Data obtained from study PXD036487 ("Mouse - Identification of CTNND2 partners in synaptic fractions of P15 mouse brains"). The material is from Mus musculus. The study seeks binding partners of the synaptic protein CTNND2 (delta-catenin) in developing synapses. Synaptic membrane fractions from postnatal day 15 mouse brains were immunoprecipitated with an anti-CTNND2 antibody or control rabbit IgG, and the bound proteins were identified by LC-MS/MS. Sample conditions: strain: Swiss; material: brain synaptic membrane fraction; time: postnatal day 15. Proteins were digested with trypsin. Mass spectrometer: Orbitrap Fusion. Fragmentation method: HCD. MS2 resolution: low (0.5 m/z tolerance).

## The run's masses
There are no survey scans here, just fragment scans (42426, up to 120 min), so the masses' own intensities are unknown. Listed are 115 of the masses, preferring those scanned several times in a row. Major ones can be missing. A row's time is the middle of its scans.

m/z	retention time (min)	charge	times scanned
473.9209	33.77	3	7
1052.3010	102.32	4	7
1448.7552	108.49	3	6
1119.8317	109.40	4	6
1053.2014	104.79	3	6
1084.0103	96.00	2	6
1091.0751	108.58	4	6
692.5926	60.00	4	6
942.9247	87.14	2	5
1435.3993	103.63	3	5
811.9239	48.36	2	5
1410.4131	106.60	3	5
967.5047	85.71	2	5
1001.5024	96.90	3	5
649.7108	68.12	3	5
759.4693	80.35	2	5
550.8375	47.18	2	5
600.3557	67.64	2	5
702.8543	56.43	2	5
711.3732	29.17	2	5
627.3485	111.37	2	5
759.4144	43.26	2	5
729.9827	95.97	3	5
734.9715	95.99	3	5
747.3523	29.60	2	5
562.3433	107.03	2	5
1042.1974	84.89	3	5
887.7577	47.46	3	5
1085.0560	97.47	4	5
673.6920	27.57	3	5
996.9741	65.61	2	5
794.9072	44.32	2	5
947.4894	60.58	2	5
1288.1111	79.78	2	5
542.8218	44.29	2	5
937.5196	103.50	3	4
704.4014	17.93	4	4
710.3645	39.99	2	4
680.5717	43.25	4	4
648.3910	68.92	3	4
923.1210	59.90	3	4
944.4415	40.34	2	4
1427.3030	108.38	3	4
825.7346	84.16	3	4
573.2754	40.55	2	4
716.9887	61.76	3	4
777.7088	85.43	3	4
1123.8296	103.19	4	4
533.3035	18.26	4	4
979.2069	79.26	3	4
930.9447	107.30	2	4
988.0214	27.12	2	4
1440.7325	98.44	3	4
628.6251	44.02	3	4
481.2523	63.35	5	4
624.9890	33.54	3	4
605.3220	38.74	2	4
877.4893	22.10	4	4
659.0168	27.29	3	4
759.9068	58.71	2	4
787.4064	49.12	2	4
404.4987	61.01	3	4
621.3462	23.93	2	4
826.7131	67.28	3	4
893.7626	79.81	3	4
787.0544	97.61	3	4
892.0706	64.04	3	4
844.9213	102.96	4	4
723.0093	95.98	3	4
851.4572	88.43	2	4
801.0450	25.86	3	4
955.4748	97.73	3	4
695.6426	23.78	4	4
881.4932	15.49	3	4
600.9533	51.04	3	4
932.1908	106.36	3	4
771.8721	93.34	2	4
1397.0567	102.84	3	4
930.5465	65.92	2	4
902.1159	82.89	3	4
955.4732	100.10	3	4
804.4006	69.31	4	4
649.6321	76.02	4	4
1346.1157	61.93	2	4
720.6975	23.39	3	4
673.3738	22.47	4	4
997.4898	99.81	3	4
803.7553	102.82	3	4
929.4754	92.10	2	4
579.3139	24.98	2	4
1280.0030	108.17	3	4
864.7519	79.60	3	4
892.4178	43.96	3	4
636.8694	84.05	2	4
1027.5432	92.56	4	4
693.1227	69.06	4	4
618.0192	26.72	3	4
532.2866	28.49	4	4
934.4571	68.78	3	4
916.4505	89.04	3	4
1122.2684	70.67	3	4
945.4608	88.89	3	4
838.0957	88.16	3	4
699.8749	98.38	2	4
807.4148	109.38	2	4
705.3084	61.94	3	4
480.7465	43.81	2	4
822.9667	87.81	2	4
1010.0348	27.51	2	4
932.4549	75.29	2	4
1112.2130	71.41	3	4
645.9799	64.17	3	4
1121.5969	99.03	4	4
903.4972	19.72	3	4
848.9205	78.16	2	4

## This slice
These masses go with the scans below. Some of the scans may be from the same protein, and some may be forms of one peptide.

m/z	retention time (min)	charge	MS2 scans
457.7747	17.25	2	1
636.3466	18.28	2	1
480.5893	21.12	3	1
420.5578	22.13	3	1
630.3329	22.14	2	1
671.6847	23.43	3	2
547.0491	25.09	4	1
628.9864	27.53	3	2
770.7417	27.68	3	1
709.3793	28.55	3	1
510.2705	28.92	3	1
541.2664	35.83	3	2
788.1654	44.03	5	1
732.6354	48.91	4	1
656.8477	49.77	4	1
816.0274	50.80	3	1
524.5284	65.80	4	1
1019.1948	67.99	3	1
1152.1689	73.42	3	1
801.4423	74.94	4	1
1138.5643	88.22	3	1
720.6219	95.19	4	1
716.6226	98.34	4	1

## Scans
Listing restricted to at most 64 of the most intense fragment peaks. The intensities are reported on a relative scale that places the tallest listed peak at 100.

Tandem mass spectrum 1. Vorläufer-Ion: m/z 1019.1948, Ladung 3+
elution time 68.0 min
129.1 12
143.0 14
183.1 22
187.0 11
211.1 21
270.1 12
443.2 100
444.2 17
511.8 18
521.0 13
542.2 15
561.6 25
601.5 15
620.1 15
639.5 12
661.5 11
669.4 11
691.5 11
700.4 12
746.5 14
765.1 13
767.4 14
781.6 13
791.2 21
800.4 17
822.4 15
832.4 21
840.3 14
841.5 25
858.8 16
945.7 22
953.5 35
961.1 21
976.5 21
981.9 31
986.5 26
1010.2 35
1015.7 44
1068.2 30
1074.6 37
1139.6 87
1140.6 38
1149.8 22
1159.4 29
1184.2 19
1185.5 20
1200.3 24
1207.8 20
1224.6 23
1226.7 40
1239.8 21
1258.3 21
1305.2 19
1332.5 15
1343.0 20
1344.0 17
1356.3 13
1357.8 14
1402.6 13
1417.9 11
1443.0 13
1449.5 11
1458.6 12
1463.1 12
Ions assigned:
- y4, 443.2
- y7 +EEV, 800.4
- y11, 1226.7
- y12 +M, 1357.8
- y13 +T, 1458.6
- b2 +RL, 270.1
- b9, 953.5
- b10(2+) +S, 521.0
- b12(2+) +VV, 620.1
- b8-H2O, 822.4
- b23-H2O(2+), 1184.2
- a1 or y1-H2O, 129.1
- b17-NH3(2+) or b17-H2O(2+), 841.5
- b11 or y10, 1139.6
- y4 iso1, 444.2
Plausible peptides:
  RLSVQGQAISVVGSQSTMSPLEEEVPQAK (99%)
From: Symplekin (Sympk, Q80X82)

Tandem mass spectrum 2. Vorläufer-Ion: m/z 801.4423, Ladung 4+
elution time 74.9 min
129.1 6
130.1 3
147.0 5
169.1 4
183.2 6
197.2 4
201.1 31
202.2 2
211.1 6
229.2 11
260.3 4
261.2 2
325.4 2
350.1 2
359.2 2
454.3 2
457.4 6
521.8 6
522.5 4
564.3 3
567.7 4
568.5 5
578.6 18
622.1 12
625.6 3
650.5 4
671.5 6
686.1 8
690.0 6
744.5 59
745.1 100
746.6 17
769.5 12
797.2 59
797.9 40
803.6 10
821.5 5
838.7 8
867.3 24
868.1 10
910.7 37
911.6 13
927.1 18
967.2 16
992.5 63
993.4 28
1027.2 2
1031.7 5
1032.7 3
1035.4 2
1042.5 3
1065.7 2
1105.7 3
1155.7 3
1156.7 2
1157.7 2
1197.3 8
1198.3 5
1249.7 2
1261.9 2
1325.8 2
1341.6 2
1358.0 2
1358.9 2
Ions assigned:
- y1 +K, 147.0
- y2 +I, 260.3
- y3 +V, 359.2
- y6 +RGV, 671.5
- y10(2+), 567.7
- y11 +D, 1249.7
- y11(2+), 625.6
- y12(2+) +E, 690.0
- y13(2+) +L, 746.6
- y15(2+) +AL, 838.7
- y16(2+) +G, 867.3
- y16(3+), 578.6
- y17(2+) +S, 910.7
- y18(2+) +L, 967.2
- y19(2+) +E, 1031.7
- y22(2+) +PSF, 1197.3
- y25(3+) +KEK, 927.1
- y27(3+) +PV, 992.5
- b2 +EV, 229.2
- b19(2+), 1035.4
- y1-H2O, 129.1
- b2-H2O, 211.1
- a2, 201.1
- p-H2O(4+), 797.2
Plausible peptides:
  EVPVKEKPSFELSGALLEDTNTFRGVVIK (99%)
From: Smad nuclear-interacting protein 1 (Snip1, Q8BIZ6)

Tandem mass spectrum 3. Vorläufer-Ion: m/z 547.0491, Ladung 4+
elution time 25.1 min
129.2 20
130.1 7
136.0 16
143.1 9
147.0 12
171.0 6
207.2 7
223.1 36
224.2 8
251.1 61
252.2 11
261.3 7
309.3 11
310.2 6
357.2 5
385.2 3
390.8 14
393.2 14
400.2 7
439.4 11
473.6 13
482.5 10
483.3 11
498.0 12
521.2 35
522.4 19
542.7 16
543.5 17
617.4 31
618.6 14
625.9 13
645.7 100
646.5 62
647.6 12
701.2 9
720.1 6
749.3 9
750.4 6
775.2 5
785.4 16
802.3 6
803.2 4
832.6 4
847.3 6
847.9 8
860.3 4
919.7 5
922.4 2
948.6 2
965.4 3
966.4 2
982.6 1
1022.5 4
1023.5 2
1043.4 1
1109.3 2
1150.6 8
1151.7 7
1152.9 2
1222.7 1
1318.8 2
Ions assigned:
- y1 +K, 147.0
- y7, 617.4
- y7(2+), 309.3
- y9 +PA, 785.4
- y9(2+), 393.2
- y17(2+), 847.9
- y19(2+) +GS, 919.7
- y20(3+) +P, 645.7
- b2 +HL, 251.1
- b9(2+), 473.6
- b13(2+), 701.2
- b14(2+) +P, 749.3
- y1-H2O, 129.2
- a2, 223.1
- p-H2O(4+), 542.7
- y7 iso1, 618.6
Plausible peptides:
  HLPGSPSIRTPEKPAPGSATGK (90%)
From: Ankyrin-2 (Ank2, Q8C8R3)

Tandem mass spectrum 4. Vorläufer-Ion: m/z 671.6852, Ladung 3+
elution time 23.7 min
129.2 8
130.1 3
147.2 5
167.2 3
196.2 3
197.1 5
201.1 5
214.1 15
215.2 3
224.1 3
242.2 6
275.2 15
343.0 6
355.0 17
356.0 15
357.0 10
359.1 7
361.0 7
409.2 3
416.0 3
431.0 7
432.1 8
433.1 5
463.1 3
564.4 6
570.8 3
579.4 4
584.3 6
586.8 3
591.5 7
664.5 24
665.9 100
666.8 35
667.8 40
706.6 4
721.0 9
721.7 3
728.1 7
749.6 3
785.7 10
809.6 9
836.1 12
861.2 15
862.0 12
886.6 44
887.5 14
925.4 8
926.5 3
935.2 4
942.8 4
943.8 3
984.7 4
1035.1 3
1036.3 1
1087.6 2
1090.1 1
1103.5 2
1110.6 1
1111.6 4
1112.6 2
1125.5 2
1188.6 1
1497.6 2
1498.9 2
Ions assigned:
- y1 +K, 147.2
- y2 +K, 275.2
- y5 +PPD, 584.3
- y9(2+), 564.4
- y11(2+) +AE, 664.5
- y12(2+) +L, 721.0
- y13(2+) +E, 785.7
- y14(2+) +T, 836.1
- y15(3+) +T, 591.5
- b2 +QI, 242.2
- b2-H2O, 224.1
- b15-H2O(2+), 861.2
- a2, 214.1
- y15(2+) or b8, 886.6
- p-H2O(3+), 665.9
Plausible peptides:
  QITTELAEHRSYPPDKK (99%)
From: PH and SEC7 domain-containing protein 3 (Psd3, Q2PFD7)

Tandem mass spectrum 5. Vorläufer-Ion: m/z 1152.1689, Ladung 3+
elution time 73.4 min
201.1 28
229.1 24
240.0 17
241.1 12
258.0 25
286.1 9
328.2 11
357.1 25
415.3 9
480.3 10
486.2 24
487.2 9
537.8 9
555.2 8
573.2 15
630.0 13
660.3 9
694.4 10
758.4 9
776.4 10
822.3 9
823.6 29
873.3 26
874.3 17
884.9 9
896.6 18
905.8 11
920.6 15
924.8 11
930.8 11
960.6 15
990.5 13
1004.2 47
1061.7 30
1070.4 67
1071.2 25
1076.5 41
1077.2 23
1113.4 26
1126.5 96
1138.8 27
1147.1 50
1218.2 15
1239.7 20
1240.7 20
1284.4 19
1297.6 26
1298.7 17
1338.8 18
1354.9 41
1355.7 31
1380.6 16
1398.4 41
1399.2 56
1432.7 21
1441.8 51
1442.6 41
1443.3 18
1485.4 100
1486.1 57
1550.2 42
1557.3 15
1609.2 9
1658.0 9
Ions assigned:
- y10(2+), 630.0
- y11(2+) +E, 694.4
- y13(2+) +EE, 823.6
- y14(2+) +V, 873.3
- y15(2+) +D, 930.8
- y16(2+) +F, 1004.2
- y17(2+) +D, 1061.7
- y18(2+) +E, 1126.5
- y20(2+) +NL, 1239.7
- y22(2+) +DD, 1354.9
- y23(2+) +S, 1398.4
- y24(2+) +S, 1441.8
- y25(2+) +S, 1485.4
- y25(3+), 990.5
- y27(3+) +QE, 1076.5
- b2 +VE, 229.1
- b3 +Q, 357.1
- b4 +E, 486.2
- b5 +S, 573.2
- b6 +S, 660.3
- b16(2+), 905.8
- y10-H2O, 1240.7
- y24-H2O(2+), 1432.7
- b5-H2O, 555.2
- b16-H2O(2+), 896.6
- a2, 201.1
- b4 iso1, 487.2
Plausible peptides:
  VEQESSSDDNLEDFDVEEEDEEALIEQRR (99%)
From: Serine/threonine-protein kinase PRP4 homolog (Prp4k, Q61136)

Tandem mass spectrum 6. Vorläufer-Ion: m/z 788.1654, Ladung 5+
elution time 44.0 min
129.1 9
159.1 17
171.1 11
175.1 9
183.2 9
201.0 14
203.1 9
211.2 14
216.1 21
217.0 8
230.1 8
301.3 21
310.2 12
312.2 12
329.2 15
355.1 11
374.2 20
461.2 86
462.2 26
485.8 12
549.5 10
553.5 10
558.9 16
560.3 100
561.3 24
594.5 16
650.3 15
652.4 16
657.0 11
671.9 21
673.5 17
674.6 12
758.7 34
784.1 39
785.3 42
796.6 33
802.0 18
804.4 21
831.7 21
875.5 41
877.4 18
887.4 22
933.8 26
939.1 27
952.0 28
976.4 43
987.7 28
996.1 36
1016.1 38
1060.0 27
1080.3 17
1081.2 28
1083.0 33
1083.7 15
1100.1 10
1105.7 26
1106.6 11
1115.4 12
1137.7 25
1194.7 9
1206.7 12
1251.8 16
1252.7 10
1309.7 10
Ions assigned:
- y1 +R, 175.1
- y3 +AQ, 374.2
- y4 +S, 461.2
- y5 +V, 560.3
- y8 +DSL, 875.5
- y9 +T, 976.4
- y10 +E, 1105.7
- y10(2+), 553.5
- y11 +T, 1206.7
- b2 +TG, 159.1
- b3 +G, 216.1
- b4 +I, 329.2
- b13, 1309.7
- b20(2+), 952.0
- b21(2+) +Q, 1016.1
- b23(2+) +EN, 1137.7
- b23(3+), 758.7
- b24(3+) +L, 796.6
- b25(2+) +D, 1251.8
- y4 iso1, 462.2
- y5 iso1, 561.3
- y10 iso1, 1106.6
Plausible peptides:
  TGGIGDSRPPSFHPHASGGSQENLDNDTETDSLVSAQR (99%)
From: Segment polarity protein dishevelled homolog DVL-3 (Dvl3, Q61062)

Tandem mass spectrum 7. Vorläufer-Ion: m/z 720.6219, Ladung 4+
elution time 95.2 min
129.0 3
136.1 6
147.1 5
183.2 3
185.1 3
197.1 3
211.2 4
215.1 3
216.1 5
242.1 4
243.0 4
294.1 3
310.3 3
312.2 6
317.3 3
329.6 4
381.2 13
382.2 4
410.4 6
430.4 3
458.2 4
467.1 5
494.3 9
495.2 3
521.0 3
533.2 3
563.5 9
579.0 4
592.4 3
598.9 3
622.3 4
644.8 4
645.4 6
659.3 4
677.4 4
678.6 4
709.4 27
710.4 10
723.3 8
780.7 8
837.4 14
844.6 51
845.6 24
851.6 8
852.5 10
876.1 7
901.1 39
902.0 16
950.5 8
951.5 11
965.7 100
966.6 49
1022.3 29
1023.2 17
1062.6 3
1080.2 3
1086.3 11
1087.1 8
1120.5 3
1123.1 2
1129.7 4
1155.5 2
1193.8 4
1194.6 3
Ions assigned:
- y1 +K, 147.1
- y2 +M[Oxidation], 294.1
- y3 +S, 381.2
- y4 +L, 494.3
- y5 +Q, 622.3
- y6 +S, 709.4
- y7 +Q, 837.4
- y8 +L, 950.5
- b6, 659.3
- b12(2+), 723.3
- b14(2+) +LE, 844.6
- b14(3+), 563.5
- b15(2+) +I, 901.1
- b16(2+) +E, 965.7
- b17(2+) +L, 1022.3
- b18(2+) +Q, 1086.3
- b19(2+) +S, 1129.7
- b20(2+) +Q, 1193.8
- y9-NH3, 1062.6
- y3 iso1, 382.2
- y4 iso1, 495.2
- y6 iso1, 710.4
Plausible peptides:
  SEISELRRTMQNLEIELQSQLSM[Oxidation]K (99%)
From: Keratin, type I cytoskeletal 14 (KRT14, P02533, Homo sapiens) (or a close relative), a common contaminant

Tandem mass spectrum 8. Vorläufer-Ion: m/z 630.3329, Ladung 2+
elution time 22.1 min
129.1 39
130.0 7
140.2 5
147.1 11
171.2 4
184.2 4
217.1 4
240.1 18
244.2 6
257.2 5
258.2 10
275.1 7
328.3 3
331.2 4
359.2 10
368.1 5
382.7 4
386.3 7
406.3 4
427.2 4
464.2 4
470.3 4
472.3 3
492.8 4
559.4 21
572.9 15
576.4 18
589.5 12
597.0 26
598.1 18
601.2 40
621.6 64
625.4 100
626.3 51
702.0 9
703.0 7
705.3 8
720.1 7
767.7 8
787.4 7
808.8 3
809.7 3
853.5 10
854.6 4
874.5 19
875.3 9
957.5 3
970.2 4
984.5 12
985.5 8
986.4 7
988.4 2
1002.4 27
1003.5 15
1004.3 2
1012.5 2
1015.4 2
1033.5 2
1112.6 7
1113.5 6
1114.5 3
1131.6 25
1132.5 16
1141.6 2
Ions assigned:
- y3 +SPR, 359.2
- y4 +I, 472.3
- y5 +S, 559.4
- y7 +DI, 787.4
- y8 +S, 874.5
- y9 +Q, 1002.4
- y10 +E, 1131.6
- b2 +KE, 258.2
- b3 +Q, 386.3
- b9, 988.4
- y9-H2O, 984.5
- b2-H2O, 240.1
- p-H2O(2+), 621.6
- y8 iso1, 875.3
- y9 iso1, 1003.5
- y10 iso1, 1132.5
Plausible peptides:
  KEQSDISISPR (99%)
From: Arginine/serine-rich coiled-coil protein 2 (Rsrc2, S4R2L4)

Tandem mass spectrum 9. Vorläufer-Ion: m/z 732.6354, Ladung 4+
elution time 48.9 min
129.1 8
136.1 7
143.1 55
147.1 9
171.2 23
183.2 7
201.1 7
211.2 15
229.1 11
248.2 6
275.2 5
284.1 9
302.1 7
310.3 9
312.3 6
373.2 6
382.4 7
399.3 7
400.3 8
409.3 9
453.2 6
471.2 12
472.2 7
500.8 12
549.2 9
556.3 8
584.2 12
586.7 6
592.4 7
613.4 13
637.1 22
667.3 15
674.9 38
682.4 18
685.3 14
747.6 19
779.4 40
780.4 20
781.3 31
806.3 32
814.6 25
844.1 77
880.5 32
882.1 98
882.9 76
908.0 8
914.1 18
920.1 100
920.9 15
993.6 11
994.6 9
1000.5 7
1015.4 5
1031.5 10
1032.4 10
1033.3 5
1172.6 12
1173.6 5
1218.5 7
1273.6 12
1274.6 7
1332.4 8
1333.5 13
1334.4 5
Ions assigned:
- y1 +K, 147.1
- y2 +K, 275.2
- y5 +PAL, 556.3
- y6 +G, 613.4
- y10, 1000.5
- y10(2+), 500.8
- y12 +GD, 1172.6
- y12(2+), 586.7
- y13 +T, 1273.6
- y22(3+), 747.6
- y23(3+) +T, 781.3
- y25(3+) +ST, 844.1
- y26(3+) +D, 882.1
- y27(3+) +I, 920.1
- b2 +GI, 171.2
- b3 +I, 284.1
- b4 +D, 399.3
- b8(2+), 373.2
- y1-H2O, 129.1
- a2, 143.1
- y12 iso1, 1173.6
- y13 iso1, 1274.6
Plausible peptides:
  GIIDSTTGEQRQVVAVTGDGTNDGPALKK (99%)
From: Calcium-transporting ATPase (Atp2b3, Q0VF55)

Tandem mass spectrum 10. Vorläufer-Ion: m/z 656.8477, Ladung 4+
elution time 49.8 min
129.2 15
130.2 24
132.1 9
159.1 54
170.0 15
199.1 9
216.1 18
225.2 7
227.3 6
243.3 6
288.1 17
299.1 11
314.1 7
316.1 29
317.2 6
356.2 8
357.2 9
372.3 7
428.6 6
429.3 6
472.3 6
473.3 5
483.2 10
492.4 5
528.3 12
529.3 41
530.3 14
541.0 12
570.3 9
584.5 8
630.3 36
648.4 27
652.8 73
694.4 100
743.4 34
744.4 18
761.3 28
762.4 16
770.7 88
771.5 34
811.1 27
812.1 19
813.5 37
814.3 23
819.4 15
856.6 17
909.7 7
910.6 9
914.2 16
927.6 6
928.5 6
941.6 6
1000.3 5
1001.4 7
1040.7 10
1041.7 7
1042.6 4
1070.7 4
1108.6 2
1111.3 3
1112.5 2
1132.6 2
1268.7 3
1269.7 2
Ions assigned:
- y4, 529.3
- y5 +T, 630.3
- y6 +L, 743.4
- y6(2+), 372.3
- y7 +L, 856.6
- y9 +TI, 1070.7
- y11 +PT, 1268.7
- y14(2+) +QKT, 813.5
- y16(2+) +SN, 914.2
- y19(2+) +PGV, 1040.7
- y19(3+), 694.4
- y22(3+) +GGD, 770.7
- b2 +WE, 316.1
- b18(2+), 941.6
- y1-NH3, 130.2
- b2-NH3, 299.1
- b16-H2O(2+), 819.4
- a2, 288.1
- imm W, 159.1
- y4 iso1, 530.3
- y6 iso1, 744.4
- y11 iso1, 1269.7
Plausible peptides:
  WEGGDPGVSNQKTPTTILLTPERK (90%)
From: Heat shock 70 kDa protein 12A (Hspa12a, Q8K0U4)

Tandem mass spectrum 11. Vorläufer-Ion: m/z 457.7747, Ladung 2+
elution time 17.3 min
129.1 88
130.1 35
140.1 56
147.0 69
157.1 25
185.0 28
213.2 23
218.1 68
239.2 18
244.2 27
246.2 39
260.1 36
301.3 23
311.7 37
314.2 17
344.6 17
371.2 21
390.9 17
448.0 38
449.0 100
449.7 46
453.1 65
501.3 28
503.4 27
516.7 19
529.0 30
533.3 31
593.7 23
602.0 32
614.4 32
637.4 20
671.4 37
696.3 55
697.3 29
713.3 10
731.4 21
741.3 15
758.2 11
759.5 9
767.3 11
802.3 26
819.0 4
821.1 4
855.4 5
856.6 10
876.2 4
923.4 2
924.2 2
Ions assigned:
- y1 +K, 147.0
- y3 +GP, 301.3
- y7, 671.4
- b5, 501.3
- b6 +L, 614.4
- a1, 129.1
- b2 or y2, 244.2
- p-H2O(2+), 449.0
- p-NH3(2+), 449.7
Plausible peptides:
  RSASVLGPK (99%)
From: Voltage-dependent P/Q-type calcium channel subunit alpha-1A (Cacna1a, P97445)

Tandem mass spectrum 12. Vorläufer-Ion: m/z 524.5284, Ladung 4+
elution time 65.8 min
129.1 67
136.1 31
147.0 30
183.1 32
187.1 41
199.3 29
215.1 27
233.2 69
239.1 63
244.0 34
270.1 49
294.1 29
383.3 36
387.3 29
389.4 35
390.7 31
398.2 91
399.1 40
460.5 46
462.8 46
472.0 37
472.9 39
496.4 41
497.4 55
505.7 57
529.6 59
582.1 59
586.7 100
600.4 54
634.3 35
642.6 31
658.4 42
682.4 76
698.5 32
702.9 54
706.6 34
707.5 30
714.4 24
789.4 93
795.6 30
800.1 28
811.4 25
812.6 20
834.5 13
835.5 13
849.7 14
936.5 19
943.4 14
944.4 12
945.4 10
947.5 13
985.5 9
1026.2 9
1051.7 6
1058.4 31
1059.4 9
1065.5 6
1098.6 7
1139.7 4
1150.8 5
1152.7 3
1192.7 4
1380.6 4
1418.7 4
Ions assigned:
- y1 +K, 147.0
- y7, 943.4
- y8 +D, 1058.4
- y8(2+), 529.6
- y9(2+) +I, 586.7
- y10(2+) +L, 642.6
- y11(3+) +E, 472.0
- y13(2+) +GQ, 800.1
- y14(2+) +V, 849.7
- b2 +RL, 270.1
- b3 +Q, 398.2
- b4 +V, 497.4
- b6 +GQ, 682.4
- b7 +E, 811.4
- b8(2+) +L, 462.8
- b10 +ID, 1152.7
- b11(2+) +Y, 658.4
- a1 or y1-H2O, 129.1
- imm Y, 136.1
- y8 iso1, 1059.4
Plausible peptides:
  RLQVGQELIDYFSDRQK (99%)
From: CLIP-associating protein 1 (Clasp1, Q80TV8)

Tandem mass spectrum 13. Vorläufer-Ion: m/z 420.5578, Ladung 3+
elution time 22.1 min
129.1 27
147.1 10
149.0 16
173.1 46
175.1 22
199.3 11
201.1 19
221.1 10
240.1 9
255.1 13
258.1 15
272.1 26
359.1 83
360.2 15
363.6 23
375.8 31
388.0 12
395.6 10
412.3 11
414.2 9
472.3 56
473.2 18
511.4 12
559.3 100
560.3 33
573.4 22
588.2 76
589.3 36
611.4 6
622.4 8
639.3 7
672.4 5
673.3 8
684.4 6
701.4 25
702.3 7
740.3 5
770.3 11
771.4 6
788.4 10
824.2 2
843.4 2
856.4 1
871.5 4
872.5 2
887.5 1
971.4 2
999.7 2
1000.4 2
The same neutral mass as scan 8, in a different charge state and at about the same time. Recurring here: that scan's b2, y3, y4 and y5.
Ions assigned:
- y1 +R, 175.1
- y2 +P, 272.1
- y3 +S, 359.1
- y4 +I, 472.3
- y5 +S, 559.3
- y6 +I, 672.4
- b2 +KE, 258.1
- b5 +QSD, 588.2
- b6 +I, 701.4
- b7 +S, 788.4
- y2-NH3, 255.1
- b2-H2O, 240.1
- b6-NH3, 684.4
- y3 iso1, 360.2
- y5 iso1, 560.3
- b5 iso1, 589.3
- b6 iso1, 702.3
Plausible peptides:
  KEQSDISISPR (99%)
From: Arginine/serine-rich coiled-coil protein 2 (Rsrc2, S4R2L4)

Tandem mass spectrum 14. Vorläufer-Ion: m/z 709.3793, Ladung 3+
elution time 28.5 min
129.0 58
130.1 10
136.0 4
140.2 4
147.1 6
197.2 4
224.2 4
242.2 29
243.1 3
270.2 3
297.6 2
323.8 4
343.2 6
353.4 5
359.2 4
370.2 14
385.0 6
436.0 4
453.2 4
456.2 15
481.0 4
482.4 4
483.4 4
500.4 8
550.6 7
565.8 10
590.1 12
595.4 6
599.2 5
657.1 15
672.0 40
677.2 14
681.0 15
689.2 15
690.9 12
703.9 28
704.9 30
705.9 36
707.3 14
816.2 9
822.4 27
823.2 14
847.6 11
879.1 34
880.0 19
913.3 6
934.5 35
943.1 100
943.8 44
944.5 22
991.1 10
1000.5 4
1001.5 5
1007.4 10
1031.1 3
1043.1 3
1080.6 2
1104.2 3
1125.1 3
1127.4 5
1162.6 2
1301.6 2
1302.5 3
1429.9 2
Ions assigned:
- y1 +K, 147.1
- y3 +PD, 359.2
- y4 +P, 456.2
- y6 +SY, 705.9
- y11(2+), 657.1
- y14(2+) +TTE, 822.4
- y15(2+) +I, 879.1
- y16(2+) +Q, 943.1
- y17(2+) +K, 1007.4
- y17(3+), 672.0
- b2 +LK, 242.2
- b3 +Q, 370.2
- b6(2+) +ITT, 343.2
- b10, 1127.4
- b15(3+), 590.1
- y1-H2O, 129.0
- y6-NH3, 689.2
- b2-H2O, 224.2
- imm Y, 136.0
Plausible peptides:
  LKQITTELAEHRSYPPDK (99%)
From: PH and SEC7 domain-containing protein 3 (Psd3, Q2PFD7)

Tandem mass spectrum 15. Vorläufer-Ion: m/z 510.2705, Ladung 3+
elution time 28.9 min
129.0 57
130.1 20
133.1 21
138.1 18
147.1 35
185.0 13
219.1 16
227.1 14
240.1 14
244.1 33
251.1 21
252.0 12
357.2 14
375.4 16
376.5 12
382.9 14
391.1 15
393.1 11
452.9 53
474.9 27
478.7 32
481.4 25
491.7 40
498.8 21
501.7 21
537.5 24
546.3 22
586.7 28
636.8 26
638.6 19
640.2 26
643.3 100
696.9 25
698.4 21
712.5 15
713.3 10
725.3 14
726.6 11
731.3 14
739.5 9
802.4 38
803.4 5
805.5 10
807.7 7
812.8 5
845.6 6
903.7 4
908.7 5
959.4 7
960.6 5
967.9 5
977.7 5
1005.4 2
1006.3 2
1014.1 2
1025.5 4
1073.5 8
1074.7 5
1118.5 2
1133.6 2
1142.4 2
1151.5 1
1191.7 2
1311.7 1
Ions assigned:
- y1 +K, 147.1
- y2(2+) +Q, 138.1
- y5 +PSS, 546.3
- y7 +GK, 731.3
- y9 +DI, 959.4
- y10 +N, 1073.5
- y10(2+), 537.5
- y11(2+) +V, 586.7
- y12(2+) +L, 643.3
- b2 +DQ, 244.1
- b3 +L, 357.2
- y1-H2O, 129.0
- y13-H2O(2+), 698.4
- b2-NH3, 227.1
- y9 iso1, 960.6
Plausible peptides:
  DQLVNDIGKPSSQK (98%)
From: Diacylglycerol kinase eta (Dgkh, D3YXJ0)

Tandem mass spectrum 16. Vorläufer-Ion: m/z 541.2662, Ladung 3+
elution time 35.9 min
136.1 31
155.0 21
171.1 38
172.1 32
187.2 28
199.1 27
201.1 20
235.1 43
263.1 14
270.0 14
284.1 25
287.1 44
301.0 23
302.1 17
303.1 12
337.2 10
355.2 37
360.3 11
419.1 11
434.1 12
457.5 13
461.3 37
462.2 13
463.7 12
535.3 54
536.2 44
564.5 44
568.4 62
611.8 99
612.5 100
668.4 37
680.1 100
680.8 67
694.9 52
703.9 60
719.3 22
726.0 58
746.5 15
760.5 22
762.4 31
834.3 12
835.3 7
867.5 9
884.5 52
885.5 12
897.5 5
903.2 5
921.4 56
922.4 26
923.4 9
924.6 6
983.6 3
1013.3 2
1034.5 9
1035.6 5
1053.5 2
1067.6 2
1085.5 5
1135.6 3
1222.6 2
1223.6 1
Ions assigned:
- y3 +MKR, 434.1
- y6 +TSP, 719.3
- y6(2+), 360.3
- y7 +D, 834.3
- y8 +S, 921.4
- y8(2+), 461.3
- y9 +I, 1034.5
- y10 +T, 1135.6
- y10(2+), 568.4
- y11 +S, 1222.6
- y11(2+), 611.8
- y12(2+) +L, 668.4
- y13(2+) +D, 726.0
- b3 +GND, 287.1
- b9, 903.2
- b2-NH3, 155.0
- b3-NH3, 270.0
- p-H2O(3+), 535.3
- y7 iso1, 835.3
- y8 iso1, 922.4
- y9 iso1, 1035.6
- y11 iso1, 1223.6
Plausible peptides:
  GNDLSTISDTSPMKR (99%)
From: Voltage-dependent P/Q-type calcium channel subunit alpha-1A (Cacna1a, P97445)

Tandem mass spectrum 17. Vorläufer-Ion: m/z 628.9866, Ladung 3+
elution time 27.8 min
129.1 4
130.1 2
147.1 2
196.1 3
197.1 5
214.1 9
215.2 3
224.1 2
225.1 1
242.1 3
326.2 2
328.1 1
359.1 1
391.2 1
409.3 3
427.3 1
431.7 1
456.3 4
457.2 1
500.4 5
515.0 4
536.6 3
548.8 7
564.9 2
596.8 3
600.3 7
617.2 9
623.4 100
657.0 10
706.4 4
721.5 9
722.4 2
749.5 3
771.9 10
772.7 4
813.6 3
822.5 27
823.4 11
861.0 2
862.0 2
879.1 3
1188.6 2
Against scan 4, this peptide measures about 128.10 Da lighter. Recurring here: that scan's b2 and y1. Shifted by that mass, divided by the ion's charge: scan 4's y5 to 456.3 (y4 here), y9(2+) to 500.4 (y8(2+) here), y11(2+) to 600.3 (y10(2+) here), y12(2+) to 657.0 (y11(2+) here), y13(2+) to 721.5 (y12(2+) here).
Ions assigned:
- y1 +K, 147.1
- y4 +PPD, 456.3
- y6 +SY, 706.4
- y8(2+) +HR, 500.4
- y9(2+) +E, 564.9
- y10(2+) +A, 600.3
- y11(2+) +L, 657.0
- y12(2+) +E, 721.5
- y13(2+) +T, 771.9
- y14(2+) +T, 822.5
- y14(3+), 548.8
- y15(2+) +I, 879.1
- b2 +QI, 242.1
- y1-H2O, 129.1
- y14-H2O(2+), 813.6
- b3-NH3, 326.2
- b15-H2O(2+), 861.0
- a2, 214.1
- p-H2O(3+), 623.4
- y4 iso1, 457.2
Plausible peptides:
  QITTELAEHRSYPPDK (99%)
From: PH and SEC7 domain-containing protein 3 (Psd3, Q2PFD7)

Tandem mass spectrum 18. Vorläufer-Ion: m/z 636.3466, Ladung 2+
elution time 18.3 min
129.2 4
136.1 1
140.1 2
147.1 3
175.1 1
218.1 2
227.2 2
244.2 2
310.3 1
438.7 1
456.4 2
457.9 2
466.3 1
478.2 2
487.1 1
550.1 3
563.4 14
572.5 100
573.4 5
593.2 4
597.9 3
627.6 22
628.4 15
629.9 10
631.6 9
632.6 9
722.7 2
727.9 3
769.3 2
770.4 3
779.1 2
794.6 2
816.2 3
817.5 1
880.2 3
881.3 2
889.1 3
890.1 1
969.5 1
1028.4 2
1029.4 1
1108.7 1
Ions assigned: nothing assigned
Plausible peptides: no confident match

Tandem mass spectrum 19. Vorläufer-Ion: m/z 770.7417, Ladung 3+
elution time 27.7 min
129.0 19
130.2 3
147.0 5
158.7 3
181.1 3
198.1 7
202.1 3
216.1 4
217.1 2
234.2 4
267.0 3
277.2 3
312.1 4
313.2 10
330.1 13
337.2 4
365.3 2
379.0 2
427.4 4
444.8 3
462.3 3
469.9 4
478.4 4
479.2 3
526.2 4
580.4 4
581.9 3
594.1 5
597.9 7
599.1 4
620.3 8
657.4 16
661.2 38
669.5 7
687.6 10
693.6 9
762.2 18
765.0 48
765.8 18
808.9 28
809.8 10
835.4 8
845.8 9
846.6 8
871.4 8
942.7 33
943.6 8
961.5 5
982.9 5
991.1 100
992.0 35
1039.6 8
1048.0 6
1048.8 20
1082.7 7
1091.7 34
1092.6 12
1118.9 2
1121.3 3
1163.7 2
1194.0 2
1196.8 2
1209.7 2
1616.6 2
Ions assigned:
- y1 +K, 147.0
- y2 +S, 234.2
- y6, 620.3
- y14(3+), 478.4
- y16(2+) +PS, 808.9
- y19(2+) +PGI, 942.7
- y20(2+) +P, 991.1
- y20(3+), 661.2
- y21(2+) +N, 1048.0
- y22(2+) +S, 1091.7
- b3 +KSN, 330.1
- b4 +P, 427.4
- b13, 1196.8
- b17(2+), 845.8
- y1-H2O, 129.0
- b2-H2O, 198.1
- b3-H2O, 312.1
- b3-NH3, 313.2
- p-H2O(3+), 765.0
Plausible peptides:
  KSNPPGIPSSGSSRLPQPSTTSK (90%)
From: Zinc finger C2HC domain-containing protein 1A (Zc2hc1a, Q8BJH1)

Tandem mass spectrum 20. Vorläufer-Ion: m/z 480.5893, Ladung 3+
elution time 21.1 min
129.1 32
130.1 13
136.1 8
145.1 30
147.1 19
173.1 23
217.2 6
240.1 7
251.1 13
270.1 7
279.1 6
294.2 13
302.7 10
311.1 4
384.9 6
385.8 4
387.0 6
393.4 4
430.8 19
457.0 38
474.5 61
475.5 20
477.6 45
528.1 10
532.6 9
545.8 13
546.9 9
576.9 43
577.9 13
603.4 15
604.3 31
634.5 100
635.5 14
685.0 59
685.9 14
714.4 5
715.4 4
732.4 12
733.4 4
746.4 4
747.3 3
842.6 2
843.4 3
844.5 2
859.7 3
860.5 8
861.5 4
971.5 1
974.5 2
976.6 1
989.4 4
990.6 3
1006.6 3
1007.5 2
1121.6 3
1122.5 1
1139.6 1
Ions assigned:
- y1 +K, 147.1
- y2 +F, 294.2
- y3 +V, 393.4
- y5 +PN, 604.3
- y5(2+), 302.7
- y6 +K, 732.4
- y7 +K, 860.5
- y7(2+), 430.8
- y8 +E, 989.4
- y9(2+) +Y, 576.9
- y9(3+), 384.9
- y10(2+) +D, 634.5
- y11(2+) +T, 685.0
- y11(3+), 457.0
- b2 +AT, 173.1
- y1-H2O, 129.1
- y7-NH3, 843.4
- b3-H2O, 270.1
- a2, 145.1
- p-H2O(3+), 474.5
- imm Y, 136.1
- y6 iso1, 733.4
- y7-NH3 iso1, 844.5
- y7 iso1, 861.5
- y8 iso1, 990.6
Plausible peptides:
  ATDYEKKPNVFK (99%)
From: PH and SEC7 domain-containing protein 3 (Psd3, Q2PFD7)

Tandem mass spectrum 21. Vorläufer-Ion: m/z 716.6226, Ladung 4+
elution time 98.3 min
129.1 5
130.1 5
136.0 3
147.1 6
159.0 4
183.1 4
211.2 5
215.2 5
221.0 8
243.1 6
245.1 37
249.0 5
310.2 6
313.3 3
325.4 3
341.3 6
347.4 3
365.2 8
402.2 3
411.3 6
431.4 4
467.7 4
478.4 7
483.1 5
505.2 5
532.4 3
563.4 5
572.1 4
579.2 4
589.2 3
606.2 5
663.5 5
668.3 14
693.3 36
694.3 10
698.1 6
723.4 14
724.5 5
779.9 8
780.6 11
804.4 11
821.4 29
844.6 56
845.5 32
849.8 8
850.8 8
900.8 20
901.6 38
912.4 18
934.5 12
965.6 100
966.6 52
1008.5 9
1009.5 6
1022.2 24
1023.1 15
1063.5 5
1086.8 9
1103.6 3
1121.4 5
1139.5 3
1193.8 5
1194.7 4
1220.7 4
Relative to scan 7, this peptide measures about 16.00 Da lighter. Recurring here: scan 7's b12(2+), b14(2+), b16(2+), b17(2+), b20(2+) and y1. Moved by the same mass: that scan's y3 to 365.2, y4 to 478.4, y5 to 606.2, y6 to 693.3, y7 to 821.4.
Ions assigned:
- y1 +K, 147.1
- y3 +SM, 365.2
- y3(2+), 183.1
- y4 +L, 478.4
- y5 +Q, 606.2
- y6 +S, 693.3
- y7 +Q, 821.4
- y7(2+), 411.3
- y8 +L, 934.5
- y8(2+), 467.7
- y9 +E, 1063.5
- y9(2+), 532.4
- b12(2+), 723.4
- b13(2+) +L, 779.9
- b14(2+) +E, 844.6
- b16(2+) +IE, 965.6
- b17(2+) +L, 1022.2
- b20(2+) +QSQ, 1193.8
- y1-H2O, 129.1
- y7-NH3, 804.4
- b15(2+) or b23-H2O(3+), 900.8
- y6 iso1, 694.3
Plausible peptides:
  SEISELRRTMQNLEIELQSQLSMK (99%)
From: Keratin, type I cytoskeletal 14 (KRT14, P02533, Homo sapiens) (or a close relative), a common contaminant

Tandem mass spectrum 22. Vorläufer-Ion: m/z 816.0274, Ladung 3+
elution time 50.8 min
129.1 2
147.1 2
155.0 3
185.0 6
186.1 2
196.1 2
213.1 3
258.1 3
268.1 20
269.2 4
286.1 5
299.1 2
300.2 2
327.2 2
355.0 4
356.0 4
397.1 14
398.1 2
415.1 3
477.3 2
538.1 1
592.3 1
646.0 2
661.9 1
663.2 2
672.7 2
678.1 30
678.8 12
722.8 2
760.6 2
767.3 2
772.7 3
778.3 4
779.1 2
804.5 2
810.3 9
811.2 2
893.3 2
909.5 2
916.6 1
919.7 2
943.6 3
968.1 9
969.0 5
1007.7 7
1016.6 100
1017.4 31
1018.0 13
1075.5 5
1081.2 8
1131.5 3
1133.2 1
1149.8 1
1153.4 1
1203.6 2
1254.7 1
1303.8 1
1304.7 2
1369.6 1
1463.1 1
Ions assigned:
- y1 +K, 147.1
- y4 +NSE, 477.3
- y7 +DAD, 778.3
- y8 +D, 893.3
- y17(2+), 968.1
- y18(2+) +P, 1016.6
- y18(3+), 678.1
- y19(2+) +E, 1081.2
- y20(2+) +T, 1131.5
- b2 +[Acetyl]-AA, 185.0
- b3 +T, 286.1
- b4 +E, 415.1
- y1-H2O, 129.1
- b3-H2O, 268.1
- b4-H2O, 397.1
- b4-H2O iso1, 398.1
Plausible peptides:
  [Acetyl]-AATEPPSLREQAEMDDADNSEK (99%)
From: Serine/threonine-protein kinase PRP4 homolog (Prp4k, Q61136)

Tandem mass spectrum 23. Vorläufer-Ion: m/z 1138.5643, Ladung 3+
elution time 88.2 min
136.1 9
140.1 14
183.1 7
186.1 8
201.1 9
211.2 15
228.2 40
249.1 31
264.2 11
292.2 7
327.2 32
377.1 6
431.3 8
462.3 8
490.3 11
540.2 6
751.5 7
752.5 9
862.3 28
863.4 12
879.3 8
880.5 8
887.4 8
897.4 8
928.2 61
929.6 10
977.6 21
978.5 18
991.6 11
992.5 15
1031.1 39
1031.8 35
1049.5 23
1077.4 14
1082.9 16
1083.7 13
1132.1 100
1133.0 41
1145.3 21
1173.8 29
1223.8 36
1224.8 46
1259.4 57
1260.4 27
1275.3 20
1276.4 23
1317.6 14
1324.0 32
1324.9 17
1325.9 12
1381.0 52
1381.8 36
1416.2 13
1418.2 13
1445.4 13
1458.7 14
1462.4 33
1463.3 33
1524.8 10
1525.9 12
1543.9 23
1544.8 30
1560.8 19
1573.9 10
Ions assigned:
- y8, 862.3
- y9 +E, 991.6
- y17(2+), 928.2
- y18(2+) +V, 977.6
- y23(2+), 1223.8
- y24(2+) +A, 1259.4
- y25(2+) +E, 1324.0
- y26(2+) +N[Deamidated], 1381.0
- y27(2+) +Y, 1462.4
- b2 +IN, 228.2
- b3 +V, 327.2
- b4 +Y, 490.3
- b7 +YN[Deamidated]E, 897.4
- b18(2+), 992.5
- b2-NH3, 211.2
- b6-NH3, 751.5
- b7-NH3, 880.5
- a4, 462.3
- imm Y, 136.1
- y8 iso1, 863.4
Plausible peptides:
  INVYYN[Deamidated]EATGGNYVPRAVLVDLEPGTMDSVR (30%)
  INVYYNEATGGN[Deamidated]YVPRAVLVDLEPGTMDSVR (20%)
The fragments leave the site open.
From: Tubulin beta-4A chain (Tubb4a, Q9D6F9), if the peptide is right

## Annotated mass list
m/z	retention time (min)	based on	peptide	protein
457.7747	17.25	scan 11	RSASVLGPK	Cacna1a
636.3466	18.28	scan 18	no label	-
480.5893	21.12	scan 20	ATDYEKKPNVFK	Psd3
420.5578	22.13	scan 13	KEQSDISISPR	Rsrc2
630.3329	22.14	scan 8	KEQSDISISPR	Rsrc2
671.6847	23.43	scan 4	QITTELAEHRSYPPDKK	Psd3
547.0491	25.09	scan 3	HLPGSPSIRTPEKPAPGSATGK	Ank2
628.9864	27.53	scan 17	QITTELAEHRSYPPDK	Psd3
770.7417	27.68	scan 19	KSNPPGIPSSGSSRLPQPSTTSK	Zc2hc1a
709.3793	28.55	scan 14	LKQITTELAEHRSYPPDK	Psd3
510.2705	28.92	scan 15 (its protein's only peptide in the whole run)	DQLVNDIGKPSSQK	Dgkh (rests on one peptide)
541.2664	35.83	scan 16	GNDLSTISDTSPMKR	Cacna1a
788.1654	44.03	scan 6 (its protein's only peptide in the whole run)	TGGIGDSRPPSFHPHASGGSQENLDNDTETDSLVSAQR	Dvl3 (rests on one peptide)
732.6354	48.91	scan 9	GIIDSTTGEQRQVVAVTGDGTNDGPALKK	Atp2b3
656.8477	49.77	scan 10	WEGGDPGVSNQKTPTTILLTPERK	Hspa12a
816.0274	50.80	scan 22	[Acetyl]-AATEPPSLREQAEMDDADNSEK	Prp4k
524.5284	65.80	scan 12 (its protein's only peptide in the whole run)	RLQVGQELIDYFSDRQK	Clasp1 (rests on one peptide)
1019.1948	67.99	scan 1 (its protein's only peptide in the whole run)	RLSVQGQAISVVGSQSTMSPLEEEVPQAK	Sympk (rests on one peptide)
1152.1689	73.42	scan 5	VEQESSSDDNLEDFDVEEEDEEALIEQRR	Prp4k
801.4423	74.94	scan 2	EVPVKEKPSFELSGALLEDTNTFRGVVIK	Snip1
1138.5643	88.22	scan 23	INVYYN[Deamidated]EATGGNYVPRAVLVDLEPGTMDSVR (only a guess)	Tubb4a, if the peptide is right
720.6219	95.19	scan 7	SEISELRRTMQNLEIELQSQLSM[Oxidation]K	KRT14 of Homo sapiens (or a close relative), a contaminant
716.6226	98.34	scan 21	SEISELRRTMQNLEIELQSQLSMK	KRT14 of Homo sapiens (or a close relative), a contaminant

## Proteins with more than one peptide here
- Scans 4, 14, 17 and 20: 4 peptides of PH and SEC7 domain-containing protein 3 (Psd3, Q2PFD7). These scans cover residues 845-856 and 929-947 of its 1037 residues.
- Scans 5 and 22: 2 peptides of Serine/threonine-protein kinase PRP4 homolog (Prp4k, Q61136). These scans cover residues 2-23 and 514-542 of its 1007 residues.
- Scans 11 and 16: 2 peptides of Voltage-dependent P/Q-type calcium channel subunit alpha-1A (Cacna1a, P97445). These scans cover residues 2061-2083 of its 2368 residues.